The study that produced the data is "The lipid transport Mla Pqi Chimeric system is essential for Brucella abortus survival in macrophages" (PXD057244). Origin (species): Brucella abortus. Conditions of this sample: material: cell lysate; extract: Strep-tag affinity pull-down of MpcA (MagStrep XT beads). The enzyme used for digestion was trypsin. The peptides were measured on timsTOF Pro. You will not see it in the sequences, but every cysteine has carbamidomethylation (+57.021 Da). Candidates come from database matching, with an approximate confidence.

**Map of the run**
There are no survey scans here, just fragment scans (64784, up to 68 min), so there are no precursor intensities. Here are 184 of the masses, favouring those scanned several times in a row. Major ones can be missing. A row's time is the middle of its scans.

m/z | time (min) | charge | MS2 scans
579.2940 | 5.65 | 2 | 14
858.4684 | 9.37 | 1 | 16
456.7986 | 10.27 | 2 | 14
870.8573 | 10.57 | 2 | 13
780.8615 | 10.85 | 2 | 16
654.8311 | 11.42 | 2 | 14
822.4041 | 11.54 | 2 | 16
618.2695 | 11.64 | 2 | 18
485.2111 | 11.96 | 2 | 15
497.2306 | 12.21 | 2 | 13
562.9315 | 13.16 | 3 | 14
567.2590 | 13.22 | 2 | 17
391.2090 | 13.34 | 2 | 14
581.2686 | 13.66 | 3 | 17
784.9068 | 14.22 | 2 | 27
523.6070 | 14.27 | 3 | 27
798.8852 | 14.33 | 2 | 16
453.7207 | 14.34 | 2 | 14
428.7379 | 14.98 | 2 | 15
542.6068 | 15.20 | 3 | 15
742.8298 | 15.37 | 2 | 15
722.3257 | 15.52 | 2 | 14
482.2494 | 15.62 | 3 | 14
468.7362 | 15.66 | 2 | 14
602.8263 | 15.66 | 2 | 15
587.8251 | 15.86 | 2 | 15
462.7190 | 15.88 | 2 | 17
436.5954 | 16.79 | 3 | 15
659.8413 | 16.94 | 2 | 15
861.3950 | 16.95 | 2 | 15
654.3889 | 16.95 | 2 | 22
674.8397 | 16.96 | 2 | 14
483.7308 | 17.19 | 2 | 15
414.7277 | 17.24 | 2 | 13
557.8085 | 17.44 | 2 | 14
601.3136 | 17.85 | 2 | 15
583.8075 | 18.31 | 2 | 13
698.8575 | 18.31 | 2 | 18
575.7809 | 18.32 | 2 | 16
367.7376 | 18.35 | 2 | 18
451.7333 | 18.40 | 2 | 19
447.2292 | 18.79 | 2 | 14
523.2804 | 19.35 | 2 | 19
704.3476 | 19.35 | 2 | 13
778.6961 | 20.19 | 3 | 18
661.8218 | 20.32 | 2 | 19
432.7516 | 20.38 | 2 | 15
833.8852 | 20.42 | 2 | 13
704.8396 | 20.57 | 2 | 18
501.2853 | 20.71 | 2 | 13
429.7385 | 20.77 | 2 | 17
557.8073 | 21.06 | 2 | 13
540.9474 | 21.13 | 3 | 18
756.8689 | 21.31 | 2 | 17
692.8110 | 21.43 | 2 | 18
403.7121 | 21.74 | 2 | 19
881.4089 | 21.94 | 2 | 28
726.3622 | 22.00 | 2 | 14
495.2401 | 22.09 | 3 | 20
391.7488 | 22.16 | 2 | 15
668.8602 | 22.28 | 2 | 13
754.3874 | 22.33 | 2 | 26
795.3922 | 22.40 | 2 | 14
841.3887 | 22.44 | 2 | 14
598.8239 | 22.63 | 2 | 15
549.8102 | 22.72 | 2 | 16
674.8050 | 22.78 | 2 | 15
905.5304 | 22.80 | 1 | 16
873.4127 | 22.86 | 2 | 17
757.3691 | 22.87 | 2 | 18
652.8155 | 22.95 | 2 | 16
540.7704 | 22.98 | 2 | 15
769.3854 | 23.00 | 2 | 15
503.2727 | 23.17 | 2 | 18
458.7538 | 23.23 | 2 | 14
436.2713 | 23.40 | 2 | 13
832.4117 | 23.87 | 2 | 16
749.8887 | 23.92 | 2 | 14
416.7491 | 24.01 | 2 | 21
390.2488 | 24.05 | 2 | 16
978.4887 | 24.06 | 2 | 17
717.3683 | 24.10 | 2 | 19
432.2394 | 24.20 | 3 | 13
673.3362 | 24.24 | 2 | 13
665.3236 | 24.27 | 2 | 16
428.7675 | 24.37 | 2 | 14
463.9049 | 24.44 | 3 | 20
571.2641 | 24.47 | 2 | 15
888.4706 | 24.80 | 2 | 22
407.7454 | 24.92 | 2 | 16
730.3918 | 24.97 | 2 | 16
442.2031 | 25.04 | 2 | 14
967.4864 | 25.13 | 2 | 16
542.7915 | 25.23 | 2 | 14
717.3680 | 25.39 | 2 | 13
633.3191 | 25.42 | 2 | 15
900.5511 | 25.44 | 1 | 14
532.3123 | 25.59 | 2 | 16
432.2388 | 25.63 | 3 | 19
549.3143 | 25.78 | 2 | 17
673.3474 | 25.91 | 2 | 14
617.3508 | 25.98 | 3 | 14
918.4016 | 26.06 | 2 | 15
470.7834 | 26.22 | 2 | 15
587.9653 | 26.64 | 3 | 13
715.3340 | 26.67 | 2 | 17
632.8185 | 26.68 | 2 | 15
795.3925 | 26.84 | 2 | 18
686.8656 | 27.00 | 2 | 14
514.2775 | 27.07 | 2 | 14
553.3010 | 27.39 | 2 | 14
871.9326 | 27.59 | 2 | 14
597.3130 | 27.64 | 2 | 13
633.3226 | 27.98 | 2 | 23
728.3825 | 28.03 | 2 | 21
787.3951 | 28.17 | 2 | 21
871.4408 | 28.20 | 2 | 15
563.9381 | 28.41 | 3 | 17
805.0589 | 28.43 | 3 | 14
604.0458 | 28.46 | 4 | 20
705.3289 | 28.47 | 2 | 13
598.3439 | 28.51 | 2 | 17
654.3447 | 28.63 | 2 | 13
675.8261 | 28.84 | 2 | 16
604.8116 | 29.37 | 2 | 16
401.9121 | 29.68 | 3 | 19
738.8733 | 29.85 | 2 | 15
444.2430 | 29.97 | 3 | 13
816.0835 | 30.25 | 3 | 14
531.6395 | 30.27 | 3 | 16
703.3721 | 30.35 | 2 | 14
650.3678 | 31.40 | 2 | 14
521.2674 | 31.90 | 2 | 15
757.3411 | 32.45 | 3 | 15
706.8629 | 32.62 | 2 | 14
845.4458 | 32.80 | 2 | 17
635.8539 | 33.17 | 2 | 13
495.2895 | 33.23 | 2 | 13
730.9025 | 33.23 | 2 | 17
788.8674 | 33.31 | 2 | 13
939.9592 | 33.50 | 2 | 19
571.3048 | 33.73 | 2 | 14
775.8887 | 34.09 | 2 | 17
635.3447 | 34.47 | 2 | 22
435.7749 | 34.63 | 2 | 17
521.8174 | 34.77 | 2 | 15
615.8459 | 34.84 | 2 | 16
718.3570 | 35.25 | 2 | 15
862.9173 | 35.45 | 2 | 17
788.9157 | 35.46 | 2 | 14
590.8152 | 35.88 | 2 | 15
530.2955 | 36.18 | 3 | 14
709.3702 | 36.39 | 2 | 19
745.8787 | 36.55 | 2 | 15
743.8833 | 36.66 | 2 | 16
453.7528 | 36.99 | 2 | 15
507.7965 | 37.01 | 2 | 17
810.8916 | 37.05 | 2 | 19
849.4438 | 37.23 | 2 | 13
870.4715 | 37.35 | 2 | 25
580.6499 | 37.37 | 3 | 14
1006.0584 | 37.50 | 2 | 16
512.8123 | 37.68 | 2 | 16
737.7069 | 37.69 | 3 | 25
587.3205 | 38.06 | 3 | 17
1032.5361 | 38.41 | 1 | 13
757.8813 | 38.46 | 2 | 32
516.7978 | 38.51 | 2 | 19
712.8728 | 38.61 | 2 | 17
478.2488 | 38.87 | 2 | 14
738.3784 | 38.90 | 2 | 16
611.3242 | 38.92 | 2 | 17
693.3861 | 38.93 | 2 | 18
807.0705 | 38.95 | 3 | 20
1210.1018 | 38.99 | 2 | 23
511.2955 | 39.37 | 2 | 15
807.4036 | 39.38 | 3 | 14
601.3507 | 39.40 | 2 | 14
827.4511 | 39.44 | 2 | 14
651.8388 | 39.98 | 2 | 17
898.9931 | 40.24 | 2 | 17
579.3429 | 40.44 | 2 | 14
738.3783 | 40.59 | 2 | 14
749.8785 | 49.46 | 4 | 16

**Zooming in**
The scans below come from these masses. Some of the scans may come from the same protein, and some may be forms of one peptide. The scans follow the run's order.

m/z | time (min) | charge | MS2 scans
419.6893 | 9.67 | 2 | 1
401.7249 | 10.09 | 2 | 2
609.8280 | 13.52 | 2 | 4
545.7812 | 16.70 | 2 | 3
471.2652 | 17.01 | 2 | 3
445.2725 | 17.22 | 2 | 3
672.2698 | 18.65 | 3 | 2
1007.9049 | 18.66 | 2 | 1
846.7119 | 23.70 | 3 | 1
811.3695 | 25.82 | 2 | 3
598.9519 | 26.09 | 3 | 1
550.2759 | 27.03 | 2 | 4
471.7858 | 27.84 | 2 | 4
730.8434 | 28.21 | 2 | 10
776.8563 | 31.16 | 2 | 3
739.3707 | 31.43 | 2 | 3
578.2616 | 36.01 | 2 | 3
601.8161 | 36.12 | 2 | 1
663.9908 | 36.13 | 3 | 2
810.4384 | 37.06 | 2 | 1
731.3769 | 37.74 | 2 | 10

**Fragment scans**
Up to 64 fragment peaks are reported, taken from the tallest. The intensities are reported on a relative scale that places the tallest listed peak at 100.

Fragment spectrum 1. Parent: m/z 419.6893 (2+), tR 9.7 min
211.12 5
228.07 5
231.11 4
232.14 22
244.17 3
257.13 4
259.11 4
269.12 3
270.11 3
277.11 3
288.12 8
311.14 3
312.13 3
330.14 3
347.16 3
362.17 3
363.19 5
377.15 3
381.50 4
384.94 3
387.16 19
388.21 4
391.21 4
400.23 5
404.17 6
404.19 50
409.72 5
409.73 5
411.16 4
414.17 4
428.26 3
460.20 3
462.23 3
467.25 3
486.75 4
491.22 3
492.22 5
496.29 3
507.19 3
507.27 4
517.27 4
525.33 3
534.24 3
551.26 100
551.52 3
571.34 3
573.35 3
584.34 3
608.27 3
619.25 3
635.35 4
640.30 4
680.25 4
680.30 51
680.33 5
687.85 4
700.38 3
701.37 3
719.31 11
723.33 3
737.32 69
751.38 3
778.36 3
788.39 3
Likeliest peptide: TGEFGDGR 99%
Ions assigned: 232.14: y2 | 270.11: b3-H2O | 288.12: b3 | 330.14: y3-NH3 | 347.16: y3 | 377.15: int(FGDG) | 387.16: y4-NH3 | 404.19: y4 | 534.24: y5-NH3 | 551.26: y5 | 680.30: y6 | 719.31: y7-H2O | 737.32: y7

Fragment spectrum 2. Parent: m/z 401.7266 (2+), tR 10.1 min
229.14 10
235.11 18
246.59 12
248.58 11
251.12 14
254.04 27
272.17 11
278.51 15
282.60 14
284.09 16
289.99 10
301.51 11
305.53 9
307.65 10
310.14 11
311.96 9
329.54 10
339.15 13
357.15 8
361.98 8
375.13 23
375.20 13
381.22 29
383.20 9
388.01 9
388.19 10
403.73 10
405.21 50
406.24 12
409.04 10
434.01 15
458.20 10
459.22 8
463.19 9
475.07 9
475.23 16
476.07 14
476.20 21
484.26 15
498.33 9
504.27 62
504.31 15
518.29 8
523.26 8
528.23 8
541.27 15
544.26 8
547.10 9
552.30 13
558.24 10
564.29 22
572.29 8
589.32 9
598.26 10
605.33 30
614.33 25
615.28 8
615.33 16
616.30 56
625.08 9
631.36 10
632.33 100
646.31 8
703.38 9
Likeliest peptide: AVQVTER 90%
Ions assigned: 381.22: b4-NH3 | 388.19: y3-NH3 | 405.21: y3 | 504.27: y4 | 614.33: y5-H2O | 632.33: y5

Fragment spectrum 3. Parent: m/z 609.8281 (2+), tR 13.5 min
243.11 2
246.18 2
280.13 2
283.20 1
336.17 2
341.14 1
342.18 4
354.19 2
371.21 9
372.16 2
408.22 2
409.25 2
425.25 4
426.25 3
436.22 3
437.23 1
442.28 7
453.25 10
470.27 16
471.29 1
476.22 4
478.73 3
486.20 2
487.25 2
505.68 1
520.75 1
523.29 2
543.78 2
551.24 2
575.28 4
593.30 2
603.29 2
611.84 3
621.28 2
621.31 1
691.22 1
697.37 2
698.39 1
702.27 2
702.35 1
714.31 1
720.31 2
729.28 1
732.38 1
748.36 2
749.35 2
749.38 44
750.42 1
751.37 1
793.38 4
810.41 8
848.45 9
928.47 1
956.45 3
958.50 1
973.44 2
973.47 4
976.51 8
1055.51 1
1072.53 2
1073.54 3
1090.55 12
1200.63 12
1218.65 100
Likeliest peptide: KNQVPENYVK 99%
Ions assigned: 246.18: y2 | 342.18: int(NQV) | 371.21: b3 | 442.28: a4 | 453.25: b4-NH3 | 470.27: b4 | 478.73: b8-NH3 2+ | 487.25: b8 2+ | 523.29: y4 | 749.38: y6 | 793.38: b7-NH3 | 810.41: b7 | 848.45: y7 | 956.45: b8-NH3 | 958.50: y8-H2O | 973.47: b8 | 976.51: y8 | 1055.51: b9-NH3 | 1072.53: b9 | 1073.54: y9-NH3 | 1090.55: y9 | 1218.65: prec

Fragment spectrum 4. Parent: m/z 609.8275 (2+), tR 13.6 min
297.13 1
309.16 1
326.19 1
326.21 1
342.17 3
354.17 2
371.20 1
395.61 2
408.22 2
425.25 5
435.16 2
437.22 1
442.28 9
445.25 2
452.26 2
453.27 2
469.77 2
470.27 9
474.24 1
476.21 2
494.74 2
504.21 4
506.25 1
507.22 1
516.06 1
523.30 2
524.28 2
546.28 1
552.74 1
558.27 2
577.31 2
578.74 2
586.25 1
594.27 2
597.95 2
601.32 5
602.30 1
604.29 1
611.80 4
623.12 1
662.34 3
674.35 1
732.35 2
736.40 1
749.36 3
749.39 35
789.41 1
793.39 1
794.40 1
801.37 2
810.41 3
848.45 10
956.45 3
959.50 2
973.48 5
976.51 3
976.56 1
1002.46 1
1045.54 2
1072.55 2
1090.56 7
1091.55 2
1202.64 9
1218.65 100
The same precursor as scan 3 and at about the same time. The peaks in common include that scan's b7, b8, b9, y4, y6, y7, y8 and y9.
Likeliest peptide: KNQVPENYVK 99%
Ions assigned: 371.20: b3 | 442.28: a4 | 452.26: b4-H2O | 470.27: b4 | 504.21: int(PENY) | 506.25: y4-NH3 | 523.30: y4 | 601.32: prec-NH3 2+ | 732.35: y6-NH3 | 749.39: y6 | 793.39: b7-NH3 | 810.41: b7 | 848.45: y7 | 956.45: b8-NH3 | 959.50: y8-NH3 | 973.48: b8 | 976.51: y8 | 1072.55: b9 | 1090.56: y9 | 1218.65: prec

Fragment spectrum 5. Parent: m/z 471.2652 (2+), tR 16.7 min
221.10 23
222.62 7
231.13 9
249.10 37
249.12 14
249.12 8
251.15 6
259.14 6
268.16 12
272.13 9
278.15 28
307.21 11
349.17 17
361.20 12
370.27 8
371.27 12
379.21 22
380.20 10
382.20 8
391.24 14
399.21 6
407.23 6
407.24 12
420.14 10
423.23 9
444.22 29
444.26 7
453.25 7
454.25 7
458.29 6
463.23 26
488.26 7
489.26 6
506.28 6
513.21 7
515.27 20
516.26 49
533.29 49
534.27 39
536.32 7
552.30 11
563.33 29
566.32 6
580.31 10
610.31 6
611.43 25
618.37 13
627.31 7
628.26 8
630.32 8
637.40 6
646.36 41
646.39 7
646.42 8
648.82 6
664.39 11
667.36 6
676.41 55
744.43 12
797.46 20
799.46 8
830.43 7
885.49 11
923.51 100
Likeliest peptide: QHLTAIMK 99%
Ions assigned: 249.10: b2-NH3 | 278.15: y2 | 361.20: b3-H2O | 379.21: b3 | 391.24: y3 | 407.23: y7 2+ | 463.23: b4-NH3 | 533.29: b5-H2O | 534.27: b5-NH3 | 563.33: y5 | 646.36: b6-H2O | 664.39: b6 | 676.41: y6

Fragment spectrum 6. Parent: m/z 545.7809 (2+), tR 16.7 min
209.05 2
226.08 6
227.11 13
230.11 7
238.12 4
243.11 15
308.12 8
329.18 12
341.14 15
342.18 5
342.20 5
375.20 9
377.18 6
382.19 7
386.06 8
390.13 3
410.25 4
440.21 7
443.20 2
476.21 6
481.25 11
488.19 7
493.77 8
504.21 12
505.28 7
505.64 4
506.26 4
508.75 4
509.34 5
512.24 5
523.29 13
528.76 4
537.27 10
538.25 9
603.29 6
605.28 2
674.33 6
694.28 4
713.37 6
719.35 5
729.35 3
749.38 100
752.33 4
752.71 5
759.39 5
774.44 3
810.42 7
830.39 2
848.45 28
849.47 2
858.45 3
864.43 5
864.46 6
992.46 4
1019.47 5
Relative to scan 4, the neutral mass is about 128.09 Da lighter. Shared peaks include scan 4's y4, y6 and y7. Moved by the same mass: scan 4's b3 to 243.11 (b2 here), b4 to 342.18 (b3 here).
Likeliest peptide: NQVPENYVK 90%
Ions assigned: 226.08: b2-NH3 | 227.11: int(PE) | 243.11: b2 | 342.18: b3 | 375.20: y6 2+ | 440.21: int(VPEN) | 504.21: int(PENY) | 505.28: y4-H2O | 506.26: y4-NH3 | 523.29: y4 | 537.27: prec-NH3 2+ | 749.38: y6 | 848.45: y7

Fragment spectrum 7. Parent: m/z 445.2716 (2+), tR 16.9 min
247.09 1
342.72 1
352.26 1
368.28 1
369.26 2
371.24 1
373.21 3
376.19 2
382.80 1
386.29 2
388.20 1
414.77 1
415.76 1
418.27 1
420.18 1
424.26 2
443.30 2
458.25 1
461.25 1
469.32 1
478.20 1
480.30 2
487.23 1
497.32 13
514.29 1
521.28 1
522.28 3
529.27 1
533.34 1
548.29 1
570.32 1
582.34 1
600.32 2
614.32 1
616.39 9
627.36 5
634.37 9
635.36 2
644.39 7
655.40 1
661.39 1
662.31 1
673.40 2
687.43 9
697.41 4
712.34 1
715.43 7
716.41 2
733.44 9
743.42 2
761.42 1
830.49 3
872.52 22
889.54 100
Likeliest peptide: RVIQFAR 99%
Ions assigned: 369.26: b3 | 376.19: y3-NH3 | 480.30: b4-NH3 | 497.32: b4 | 521.28: y4 | 627.36: b5-NH3 | 634.37: y5 | 644.39: b5 | 687.43: a6 | 697.41: b6-H2O | 715.43: b6 | 716.41: y6-NH3 | 733.44: y6 | 889.54: prec

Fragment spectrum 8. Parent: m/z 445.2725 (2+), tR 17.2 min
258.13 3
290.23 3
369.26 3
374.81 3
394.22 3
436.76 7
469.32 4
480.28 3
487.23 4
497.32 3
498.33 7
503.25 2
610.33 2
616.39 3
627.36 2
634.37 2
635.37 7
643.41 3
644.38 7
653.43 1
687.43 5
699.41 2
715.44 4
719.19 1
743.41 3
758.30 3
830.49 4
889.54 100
Same precursor as scan 7 and at about the same time. Shared peaks include scan 7's b3, b4, b5, b6 and y5.
Likeliest peptide: RVIQFAR 90%
Ions assigned: 369.26: b3 | 436.76: prec-NH3 2+ | 497.32: b4 | 616.39: a5 | 627.36: b5-NH3 | 634.37: y5 | 644.38: b5 | 687.43: a6 | 715.44: b6 | 889.54: prec

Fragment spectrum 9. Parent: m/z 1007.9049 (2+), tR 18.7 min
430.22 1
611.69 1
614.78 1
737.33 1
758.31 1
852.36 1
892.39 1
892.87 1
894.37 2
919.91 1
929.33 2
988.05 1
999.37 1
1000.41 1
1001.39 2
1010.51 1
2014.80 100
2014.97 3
Likeliest peptide: ACVNCEADKDDCFDPAK 60%
Ions assigned: 430.22: y4 | 737.33: y6 | 852.36: y7 | 999.37: prec-NH3 2+ | 2014.80: prec

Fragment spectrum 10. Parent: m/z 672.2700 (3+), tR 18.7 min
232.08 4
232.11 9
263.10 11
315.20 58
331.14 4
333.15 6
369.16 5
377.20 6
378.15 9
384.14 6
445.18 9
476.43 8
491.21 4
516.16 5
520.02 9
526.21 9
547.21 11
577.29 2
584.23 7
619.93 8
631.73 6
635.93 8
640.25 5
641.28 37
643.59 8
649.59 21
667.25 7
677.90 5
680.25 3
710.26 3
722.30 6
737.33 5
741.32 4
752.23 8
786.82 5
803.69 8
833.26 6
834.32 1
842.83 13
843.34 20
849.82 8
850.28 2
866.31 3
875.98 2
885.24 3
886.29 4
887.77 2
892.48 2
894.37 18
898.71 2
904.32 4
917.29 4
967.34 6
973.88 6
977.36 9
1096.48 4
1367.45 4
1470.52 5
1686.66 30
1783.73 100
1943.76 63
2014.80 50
Likeliest peptide: ACVNCEADKDDCFDPAK 99%
Ions assigned: 232.08: b2 | 263.10: int(FD) | 315.20: y3 | 331.14: b3 | 445.18: b4 | 577.29: y5 | 641.28: y11 2+ | 737.33: y6 | 834.32: y14-NH3 2+ | 842.83: y14 2+ | 1783.73: y15 | 1943.76: y16 | 2014.80: prec

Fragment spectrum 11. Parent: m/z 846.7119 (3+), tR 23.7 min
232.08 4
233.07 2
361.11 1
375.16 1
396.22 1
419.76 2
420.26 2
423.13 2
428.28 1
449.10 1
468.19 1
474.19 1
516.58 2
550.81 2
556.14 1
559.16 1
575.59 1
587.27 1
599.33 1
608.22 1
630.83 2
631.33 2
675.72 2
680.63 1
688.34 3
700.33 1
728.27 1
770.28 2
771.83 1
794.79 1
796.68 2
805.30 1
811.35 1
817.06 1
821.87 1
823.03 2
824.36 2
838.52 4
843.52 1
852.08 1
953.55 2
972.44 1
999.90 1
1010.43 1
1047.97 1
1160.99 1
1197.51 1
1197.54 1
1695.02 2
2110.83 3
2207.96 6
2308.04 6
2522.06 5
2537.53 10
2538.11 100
Likeliest peptide: ACVNCEADKDDCFDPAKNPALK 90%
Ions assigned: 232.08: b2 | 419.76: y8 2+ | 428.28: y4 | 550.81: y10 2+ | 630.83: y11 2+ | 631.33: y11 2+ isotope | 688.34: y12 2+ | 805.30: b7 | 823.03: y21 3+ | 838.52: y8 | 953.55: y9 | 2110.83: b18 | 2207.96: y19 | 2538.11: prec

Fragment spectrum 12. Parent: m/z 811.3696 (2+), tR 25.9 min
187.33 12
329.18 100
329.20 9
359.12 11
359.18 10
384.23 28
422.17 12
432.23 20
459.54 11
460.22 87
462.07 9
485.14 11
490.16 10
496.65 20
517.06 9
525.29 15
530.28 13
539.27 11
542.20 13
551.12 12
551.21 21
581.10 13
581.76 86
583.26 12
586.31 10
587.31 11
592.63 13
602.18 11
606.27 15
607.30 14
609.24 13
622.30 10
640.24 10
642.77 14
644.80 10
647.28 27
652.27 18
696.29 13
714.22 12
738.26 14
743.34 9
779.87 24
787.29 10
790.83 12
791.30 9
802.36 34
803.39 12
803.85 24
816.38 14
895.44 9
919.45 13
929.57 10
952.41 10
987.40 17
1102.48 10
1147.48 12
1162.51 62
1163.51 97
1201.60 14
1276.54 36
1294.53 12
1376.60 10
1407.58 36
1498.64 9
Likeliest peptide: TINMPNEATVEDCK 90%
Ions assigned: 329.18: b3 | 359.18: int(INM) | 422.17: y3 | 432.23: a4 | 460.22: b4 | 539.27: b5-H2O | 551.21: y4 | 581.76: y10 2+ | 647.28: y11 2+ | 802.36: prec-H2O 2+ | 1162.51: y10 | 1276.54: y11-NH3 | 1407.58: y12

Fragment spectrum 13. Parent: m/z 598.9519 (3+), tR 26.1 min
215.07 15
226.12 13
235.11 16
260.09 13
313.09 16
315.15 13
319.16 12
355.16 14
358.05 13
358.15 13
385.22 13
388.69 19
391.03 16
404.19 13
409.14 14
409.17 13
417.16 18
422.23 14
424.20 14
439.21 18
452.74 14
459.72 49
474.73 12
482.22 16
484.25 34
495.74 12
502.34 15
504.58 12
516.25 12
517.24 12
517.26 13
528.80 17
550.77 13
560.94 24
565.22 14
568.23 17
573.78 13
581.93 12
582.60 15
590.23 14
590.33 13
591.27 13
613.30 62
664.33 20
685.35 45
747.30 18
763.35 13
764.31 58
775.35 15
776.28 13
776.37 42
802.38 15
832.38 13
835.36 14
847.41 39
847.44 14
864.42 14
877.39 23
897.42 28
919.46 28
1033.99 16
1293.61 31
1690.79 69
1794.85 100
Likeliest peptide: NKDGSFDIAAYEHTAR 99%
Ions assigned: 226.12: b2-NH3 | 388.69: y6 2+ | 424.20: y7 2+ | 439.21: b8 2+ | 459.72: y8 2+ | 474.73: b9 2+ | 484.25: y4 | 573.78: y10 2+ | 613.30: y5 | 747.30: b7-NH3 | 764.31: b7 | 775.35: b14 2+ | 776.37: y6 | 832.38: y15-NH3 2+ | 847.41: y7 | 877.39: b8 | 1293.61: y11

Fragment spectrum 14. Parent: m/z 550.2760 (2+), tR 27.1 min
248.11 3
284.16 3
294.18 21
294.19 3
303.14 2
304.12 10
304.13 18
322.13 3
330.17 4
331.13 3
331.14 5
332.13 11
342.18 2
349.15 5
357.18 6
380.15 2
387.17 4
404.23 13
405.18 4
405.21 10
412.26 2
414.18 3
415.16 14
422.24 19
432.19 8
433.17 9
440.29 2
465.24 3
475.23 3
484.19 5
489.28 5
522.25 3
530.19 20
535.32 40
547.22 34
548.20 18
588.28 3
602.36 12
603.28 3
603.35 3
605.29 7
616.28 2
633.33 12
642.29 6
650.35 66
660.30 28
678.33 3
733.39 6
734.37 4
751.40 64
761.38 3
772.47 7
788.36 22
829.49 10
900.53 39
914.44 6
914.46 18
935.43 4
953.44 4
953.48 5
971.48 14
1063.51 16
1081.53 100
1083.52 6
Likeliest peptide: QGYTDIQFK 99%
Ions assigned: 294.18: y2 | 330.17: int(TDI) | 331.14: b3-H2O | 332.13: b3-NH3 | 349.15: b3 | 357.18: int(DIQ) | 380.15: int(YTD) | 404.23: y3-H2O | 405.21: y3-NH3 | 422.24: y3 | 432.19: b4-H2O | 433.17: b4-NH3 | 535.32: y4 | 547.22: b5-H2O | 548.20: b5-NH3 | 633.33: y5-NH3 | 650.35: y5 | 660.30: b6-H2O | 733.39: y6-H2O | 734.37: y6-NH3 | 751.40: y6 | 788.36: b7-H2O | 914.46: y7 | 935.43: b8-H2O | 953.44: b8 | 953.48: y8-H2O | 971.48: y8
Likely interfering peptide: TVAGGLLVQSR (2+), giving 489.28: y4 | 602.36: y5 | 772.47: y7 | 829.49: y8 | 900.53: y9

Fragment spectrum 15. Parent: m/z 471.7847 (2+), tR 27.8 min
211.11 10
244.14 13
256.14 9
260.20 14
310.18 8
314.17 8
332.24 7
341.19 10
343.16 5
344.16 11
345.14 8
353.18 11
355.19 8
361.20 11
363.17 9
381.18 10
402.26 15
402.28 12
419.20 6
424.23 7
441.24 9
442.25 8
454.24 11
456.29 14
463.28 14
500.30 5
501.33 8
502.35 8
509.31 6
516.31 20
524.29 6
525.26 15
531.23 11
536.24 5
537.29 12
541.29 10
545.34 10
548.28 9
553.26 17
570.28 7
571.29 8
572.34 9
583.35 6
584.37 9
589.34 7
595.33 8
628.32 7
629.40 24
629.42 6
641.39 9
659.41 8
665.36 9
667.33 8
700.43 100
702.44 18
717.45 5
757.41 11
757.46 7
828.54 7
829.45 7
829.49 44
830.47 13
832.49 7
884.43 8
Likeliest peptide: IEALNAALK 99%
Ions assigned: 260.20: y2 | 314.17: b3 | 402.28: y4 | 463.28: prec-NH3 2+ | 516.31: y5 | 629.40: y6 | 665.36: b7-H2O | 700.43: y7 | 829.49: y8

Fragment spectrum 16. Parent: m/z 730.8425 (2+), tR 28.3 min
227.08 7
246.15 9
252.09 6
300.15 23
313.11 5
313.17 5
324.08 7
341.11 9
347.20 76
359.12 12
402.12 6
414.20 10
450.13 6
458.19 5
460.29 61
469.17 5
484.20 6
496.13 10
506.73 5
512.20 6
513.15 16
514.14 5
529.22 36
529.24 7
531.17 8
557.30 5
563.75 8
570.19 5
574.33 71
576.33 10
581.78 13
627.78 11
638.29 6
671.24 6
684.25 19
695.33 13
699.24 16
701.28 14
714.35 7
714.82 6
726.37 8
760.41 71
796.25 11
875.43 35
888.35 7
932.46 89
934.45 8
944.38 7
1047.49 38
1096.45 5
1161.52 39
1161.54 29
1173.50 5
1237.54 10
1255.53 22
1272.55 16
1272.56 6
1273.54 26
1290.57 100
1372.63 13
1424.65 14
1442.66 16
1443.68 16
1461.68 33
Likeliest peptide: AVENDGDWNLTAR 99%
Ions assigned: 246.15: y2 | 300.15: b3 | 341.11: int(END-H2O) | 347.20: y3 | 359.12: int(END) | 414.20: b4 | 458.19: int(VEND) | 460.29: y4 | 512.20: b5-NH3 | 529.22: b5 | 529.24: int(DWNL) | 557.30: y5-NH3 | 574.33: y5 | 684.25: b7-NH3 | 695.33: y12 2+ | 701.28: b7 | 760.41: y6 | 875.43: y7 | 932.46: y8 | 1047.49: y9 | 1161.52: y10 | 1272.56: y11-H2O | 1273.54: y11-NH3 | 1290.57: y11 | 1372.63: y12-NH3

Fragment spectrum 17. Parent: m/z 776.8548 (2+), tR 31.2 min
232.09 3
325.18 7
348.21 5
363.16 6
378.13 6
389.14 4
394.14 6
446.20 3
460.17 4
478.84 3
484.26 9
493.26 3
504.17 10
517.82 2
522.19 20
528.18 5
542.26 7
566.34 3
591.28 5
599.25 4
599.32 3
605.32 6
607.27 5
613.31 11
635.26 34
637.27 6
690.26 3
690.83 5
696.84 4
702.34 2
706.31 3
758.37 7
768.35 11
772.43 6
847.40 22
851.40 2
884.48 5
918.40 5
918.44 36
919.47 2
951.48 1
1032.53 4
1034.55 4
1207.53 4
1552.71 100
Relative to scan 13, the neutral mass is about 242.14 Da lighter. Recurring here: scan 13's y4, y5 and y7. Moved by the same mass: that scan's b7 to 522.19 (b5 here), b8 to 635.26 (b6 here).
Likeliest peptide: DGSFDIAAYEHTAR 90%
Ions assigned: 232.09: a3 | 389.14: b4-H2O | 484.26: y4 | 504.17: b5-H2O | 522.19: b5 | 607.27: a6 | 613.31: y5 | 635.26: b6 | 690.83: y12 2+ | 706.31: b7 | 758.37: y6-H2O | 768.35: prec-NH3 2+ | 847.40: y7 | 918.44: y8 | 1552.71: prec

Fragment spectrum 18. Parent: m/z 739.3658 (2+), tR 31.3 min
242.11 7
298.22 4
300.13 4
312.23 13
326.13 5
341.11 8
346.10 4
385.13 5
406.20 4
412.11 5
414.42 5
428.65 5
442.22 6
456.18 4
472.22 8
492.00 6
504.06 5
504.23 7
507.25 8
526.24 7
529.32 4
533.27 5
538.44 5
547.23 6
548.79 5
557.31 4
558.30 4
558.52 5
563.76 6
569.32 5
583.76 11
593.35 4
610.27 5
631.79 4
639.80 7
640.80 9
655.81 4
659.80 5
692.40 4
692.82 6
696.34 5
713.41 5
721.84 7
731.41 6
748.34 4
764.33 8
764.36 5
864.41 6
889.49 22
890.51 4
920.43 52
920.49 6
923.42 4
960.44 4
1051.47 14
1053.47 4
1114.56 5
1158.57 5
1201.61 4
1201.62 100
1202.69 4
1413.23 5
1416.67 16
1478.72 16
Likeliest peptide: FEPAGM[Oxidation]VIGNDAIK 60%
Ions assigned: 748.34: b7 | 1201.62: y12
Likely interfering peptide: VVLNMGVGEATGDSK (2+), giving 312.23: b3 | 557.31: b5 | 920.43: y10 | 1051.47: y11

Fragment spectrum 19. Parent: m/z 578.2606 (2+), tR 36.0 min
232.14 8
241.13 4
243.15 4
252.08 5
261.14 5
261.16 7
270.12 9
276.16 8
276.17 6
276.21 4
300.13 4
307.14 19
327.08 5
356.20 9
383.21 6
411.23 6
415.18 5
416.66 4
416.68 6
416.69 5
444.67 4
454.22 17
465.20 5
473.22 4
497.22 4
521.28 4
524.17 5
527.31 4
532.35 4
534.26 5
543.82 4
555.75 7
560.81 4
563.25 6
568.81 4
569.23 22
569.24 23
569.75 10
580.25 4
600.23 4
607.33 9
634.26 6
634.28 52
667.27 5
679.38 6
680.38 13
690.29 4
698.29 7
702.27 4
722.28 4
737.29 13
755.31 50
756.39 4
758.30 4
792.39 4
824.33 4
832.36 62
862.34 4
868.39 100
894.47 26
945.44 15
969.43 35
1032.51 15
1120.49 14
Likeliest peptide: WTLGEDFCK 99%
Ions assigned: 270.12: b2-H2O | 307.14: y2 | 383.21: b3-H2O | 454.22: y3 | 569.24: y4 | 569.75: prec-NH3 2+ | 698.29: y5 | 737.29: y6-H2O | 755.31: y6 | 868.39: y7 | 969.43: y8

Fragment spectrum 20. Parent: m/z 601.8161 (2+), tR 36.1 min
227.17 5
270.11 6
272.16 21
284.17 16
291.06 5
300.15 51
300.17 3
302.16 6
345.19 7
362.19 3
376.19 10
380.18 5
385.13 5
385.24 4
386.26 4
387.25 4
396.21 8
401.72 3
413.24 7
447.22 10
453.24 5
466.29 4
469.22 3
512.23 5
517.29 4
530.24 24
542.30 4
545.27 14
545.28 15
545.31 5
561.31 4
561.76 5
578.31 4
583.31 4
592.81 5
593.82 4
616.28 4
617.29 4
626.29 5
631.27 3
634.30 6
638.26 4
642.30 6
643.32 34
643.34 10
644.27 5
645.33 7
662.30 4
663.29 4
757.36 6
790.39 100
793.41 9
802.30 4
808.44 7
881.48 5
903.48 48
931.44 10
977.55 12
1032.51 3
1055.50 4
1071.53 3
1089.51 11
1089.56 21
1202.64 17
Likeliest peptide: LGEIFIDMHK 99%
Ions assigned: 272.16: a3 | 284.17: y2 | 300.15: b3 | 413.24: b4 | 447.22: int(GEIF) | 512.23: y4-H2O | 530.24: y4 | 542.30: b5-H2O | 545.27: y9 2+ | 592.81: prec-H2O 2+ | 626.29: y5-NH3 | 643.32: y5 | 790.39: y6 | 903.48: y7 | 1032.51: y8 | 1071.53: y9-H2O | 1089.56: y9

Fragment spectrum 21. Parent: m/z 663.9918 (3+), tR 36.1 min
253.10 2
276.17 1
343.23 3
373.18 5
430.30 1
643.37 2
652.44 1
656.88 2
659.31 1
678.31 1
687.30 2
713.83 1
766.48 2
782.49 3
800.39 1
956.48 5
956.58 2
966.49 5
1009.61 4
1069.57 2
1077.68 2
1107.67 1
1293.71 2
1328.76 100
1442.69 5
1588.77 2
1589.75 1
Likeliest peptide: ELGTFPSYEPNAQHMLR 60%
Ions assigned: 966.49: y8 | 1442.69: y12 | 1589.75: y13
Likely interfering peptide: TRDGGAEIVGLLK (2+), giving 373.18: b3 | 430.30: y4 | 687.30: b7 | 800.39: b8 | 956.48: b10 | 956.58: y10 | 1069.57: b11

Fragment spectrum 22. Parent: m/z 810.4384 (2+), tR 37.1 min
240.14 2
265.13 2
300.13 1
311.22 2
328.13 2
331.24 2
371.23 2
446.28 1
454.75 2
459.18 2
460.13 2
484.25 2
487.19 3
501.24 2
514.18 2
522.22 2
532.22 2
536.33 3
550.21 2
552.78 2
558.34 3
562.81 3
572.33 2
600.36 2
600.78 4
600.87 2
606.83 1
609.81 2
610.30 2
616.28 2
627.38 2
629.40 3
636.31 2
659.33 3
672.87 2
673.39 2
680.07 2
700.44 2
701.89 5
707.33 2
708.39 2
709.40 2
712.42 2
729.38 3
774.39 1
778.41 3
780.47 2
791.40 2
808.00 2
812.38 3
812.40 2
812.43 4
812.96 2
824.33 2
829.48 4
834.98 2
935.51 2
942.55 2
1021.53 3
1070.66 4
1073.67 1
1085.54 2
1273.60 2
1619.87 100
Compared with scan 15, the neutral mass is about 677.31 Da heavier. Recurring here: scan 15's y6, y7 and y8.
Likeliest peptide: GFTDEKIEALNAALK 90%
Ions assigned: 331.24: y3 | 550.21: b5 | 552.78: b10 2+ | 600.36: y11 2+ | 609.81: b11 2+ | 629.40: y6 | 636.31: b12-H2O 2+ | 700.44: y7 | 708.39: y13 2+ | 791.40: b7 | 829.48: y8 | 942.55: y9 | 1070.66: y10 | 1619.87: prec

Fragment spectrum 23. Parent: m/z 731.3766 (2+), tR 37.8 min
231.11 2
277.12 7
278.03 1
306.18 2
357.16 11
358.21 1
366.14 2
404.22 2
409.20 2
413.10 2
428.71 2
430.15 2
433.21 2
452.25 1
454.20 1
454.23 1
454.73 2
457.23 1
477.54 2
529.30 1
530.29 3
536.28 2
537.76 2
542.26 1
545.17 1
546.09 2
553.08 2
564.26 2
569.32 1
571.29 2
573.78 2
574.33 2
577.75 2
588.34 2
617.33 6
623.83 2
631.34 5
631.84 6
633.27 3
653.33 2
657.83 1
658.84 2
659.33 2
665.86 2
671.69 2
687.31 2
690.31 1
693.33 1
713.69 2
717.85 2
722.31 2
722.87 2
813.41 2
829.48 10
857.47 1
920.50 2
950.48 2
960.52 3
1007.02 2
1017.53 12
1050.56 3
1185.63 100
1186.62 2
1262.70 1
Likeliest peptide: FEPAGMVIGNDAIK 90%
Ions assigned: 277.12: b2 | 357.16: int(PAGM) | 536.28: y11-NH3 2+ | 617.33: y6 | 633.27: b6 | 657.83: y13 2+ | 722.87: prec-NH3 2+ | 829.48: y8 | 960.52: y9 | 1017.53: y10 | 1185.63: y12

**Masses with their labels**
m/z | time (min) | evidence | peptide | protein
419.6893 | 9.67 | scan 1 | TGEFGDGR | Vitamin B12-dependent ribonucleotide reductase (Q57D87)
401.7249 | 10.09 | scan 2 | AVQVTER | Vitamin B12-dependent ribonucleotide reductase (Q57D87)
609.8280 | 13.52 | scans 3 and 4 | KNQVPENYVK | Vitamin B12-dependent ribonucleotide reductase (Q57D87)
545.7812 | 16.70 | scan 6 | NQVPENYVK | Vitamin B12-dependent ribonucleotide reductase (Q57D87)
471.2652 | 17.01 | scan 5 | QHLTAIMK | Vitamin B12-dependent ribonucleotide reductase (Q57D87)
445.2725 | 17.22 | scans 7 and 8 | RVIQFAR | Vitamin B12-dependent ribonucleotide reductase (Q57D87)
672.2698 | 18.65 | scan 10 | ACVNCEADKDDCFDPAK | Vitamin B12-dependent ribonucleotide reductase (Q57D87)
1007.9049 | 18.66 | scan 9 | ACVNCEADKDDCFDPAK (uncertain) | Vitamin B12-dependent ribonucleotide reductase (Q57D87), if the peptide is right
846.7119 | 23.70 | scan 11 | ACVNCEADKDDCFDPAKNPALK | Vitamin B12-dependent ribonucleotide reductase (Q57D87)
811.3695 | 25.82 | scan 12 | TINMPNEATVEDCK | Vitamin B12-dependent ribonucleotide reductase (Q57D87)
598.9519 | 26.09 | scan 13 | NKDGSFDIAAYEHTAR | Vitamin B12-dependent ribonucleotide reductase (Q57D87)
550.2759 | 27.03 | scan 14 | QGYTDIQFK | Vitamin B12-dependent ribonucleotide reductase (Q57D87)
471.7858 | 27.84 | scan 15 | IEALNAALK | Vitamin B12-dependent ribonucleotide reductase (Q57D87)
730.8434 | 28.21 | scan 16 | AVENDGDWNLTAR | Vitamin B12-dependent ribonucleotide reductase (Q57D87)
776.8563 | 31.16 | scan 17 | DGSFDIAAYEHTAR | Vitamin B12-dependent ribonucleotide reductase (Q57D87)
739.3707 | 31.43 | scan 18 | FEPAGM[Oxidation]VIGNDAIK (uncertain) | Vitamin B12-dependent ribonucleotide reductase (Q57D87), if the peptide is right
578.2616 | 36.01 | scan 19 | WTLGEDFCK | Vitamin B12-dependent ribonucleotide reductase (Q57D87)
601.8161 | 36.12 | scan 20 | LGEIFIDMHK | Vitamin B12-dependent ribonucleotide reductase (Q57D87)
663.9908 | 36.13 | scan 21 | ELGTFPSYEPNAQHMLR (uncertain) | Vitamin B12-dependent ribonucleotide reductase (Q57D87), if the peptide is right
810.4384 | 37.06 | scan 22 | GFTDEKIEALNAALK | Vitamin B12-dependent ribonucleotide reductase (Q57D87)
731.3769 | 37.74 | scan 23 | FEPAGMVIGNDAIK | Vitamin B12-dependent ribonucleotide reductase (Q57D87)

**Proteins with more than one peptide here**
- Scans 1, 2, 3, 4, 5, 6, 7, 8, 10, 11, 12, 13, 14, 15, 16, 17, 19, 20, 22 and 23: 18 peptides of Vitamin B12-dependent ribonucleotide reductase (BruAb1_1048, Q57D87). These scans cover residues 319-348, 356-381, 413-425, 502-517, 759-773, 785-793, 885-898, 952-958, 992-1009 and 1047-1060 of its 1260 residues. Scans 9, 18 and 21 may belong here too.